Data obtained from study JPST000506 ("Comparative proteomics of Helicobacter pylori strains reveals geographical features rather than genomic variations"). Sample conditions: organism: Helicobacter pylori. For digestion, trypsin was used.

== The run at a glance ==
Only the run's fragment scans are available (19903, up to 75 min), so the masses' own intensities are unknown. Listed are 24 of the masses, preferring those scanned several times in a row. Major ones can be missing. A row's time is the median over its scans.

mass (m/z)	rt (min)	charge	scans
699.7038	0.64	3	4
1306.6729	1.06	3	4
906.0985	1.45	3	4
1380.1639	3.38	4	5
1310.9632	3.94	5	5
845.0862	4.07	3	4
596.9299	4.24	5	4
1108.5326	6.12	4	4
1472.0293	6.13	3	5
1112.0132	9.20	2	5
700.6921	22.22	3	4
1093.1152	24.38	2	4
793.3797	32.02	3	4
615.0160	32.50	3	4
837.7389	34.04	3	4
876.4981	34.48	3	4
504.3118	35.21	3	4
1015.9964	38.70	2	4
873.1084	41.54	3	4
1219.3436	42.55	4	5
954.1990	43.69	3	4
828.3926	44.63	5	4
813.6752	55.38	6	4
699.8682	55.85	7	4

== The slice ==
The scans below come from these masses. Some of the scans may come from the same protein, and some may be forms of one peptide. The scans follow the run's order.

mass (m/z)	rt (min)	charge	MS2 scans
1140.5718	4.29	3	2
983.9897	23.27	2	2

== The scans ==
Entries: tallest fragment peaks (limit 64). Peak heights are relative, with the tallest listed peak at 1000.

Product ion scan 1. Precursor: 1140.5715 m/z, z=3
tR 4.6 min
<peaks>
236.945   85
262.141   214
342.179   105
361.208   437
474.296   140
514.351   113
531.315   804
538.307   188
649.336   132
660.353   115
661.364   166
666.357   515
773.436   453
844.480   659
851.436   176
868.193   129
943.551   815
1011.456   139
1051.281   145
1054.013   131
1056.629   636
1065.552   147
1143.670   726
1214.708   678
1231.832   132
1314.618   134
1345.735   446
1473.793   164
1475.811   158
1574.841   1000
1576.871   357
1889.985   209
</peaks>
Candidate: unknown

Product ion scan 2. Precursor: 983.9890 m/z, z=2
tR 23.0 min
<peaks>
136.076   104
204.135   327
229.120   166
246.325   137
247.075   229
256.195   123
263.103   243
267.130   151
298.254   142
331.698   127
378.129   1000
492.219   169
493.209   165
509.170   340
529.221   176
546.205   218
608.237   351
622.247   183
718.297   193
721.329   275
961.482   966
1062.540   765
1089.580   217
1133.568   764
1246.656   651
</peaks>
Candidate: not identified

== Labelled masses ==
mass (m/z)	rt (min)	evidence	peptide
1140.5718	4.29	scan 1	not assigned
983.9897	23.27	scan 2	not assigned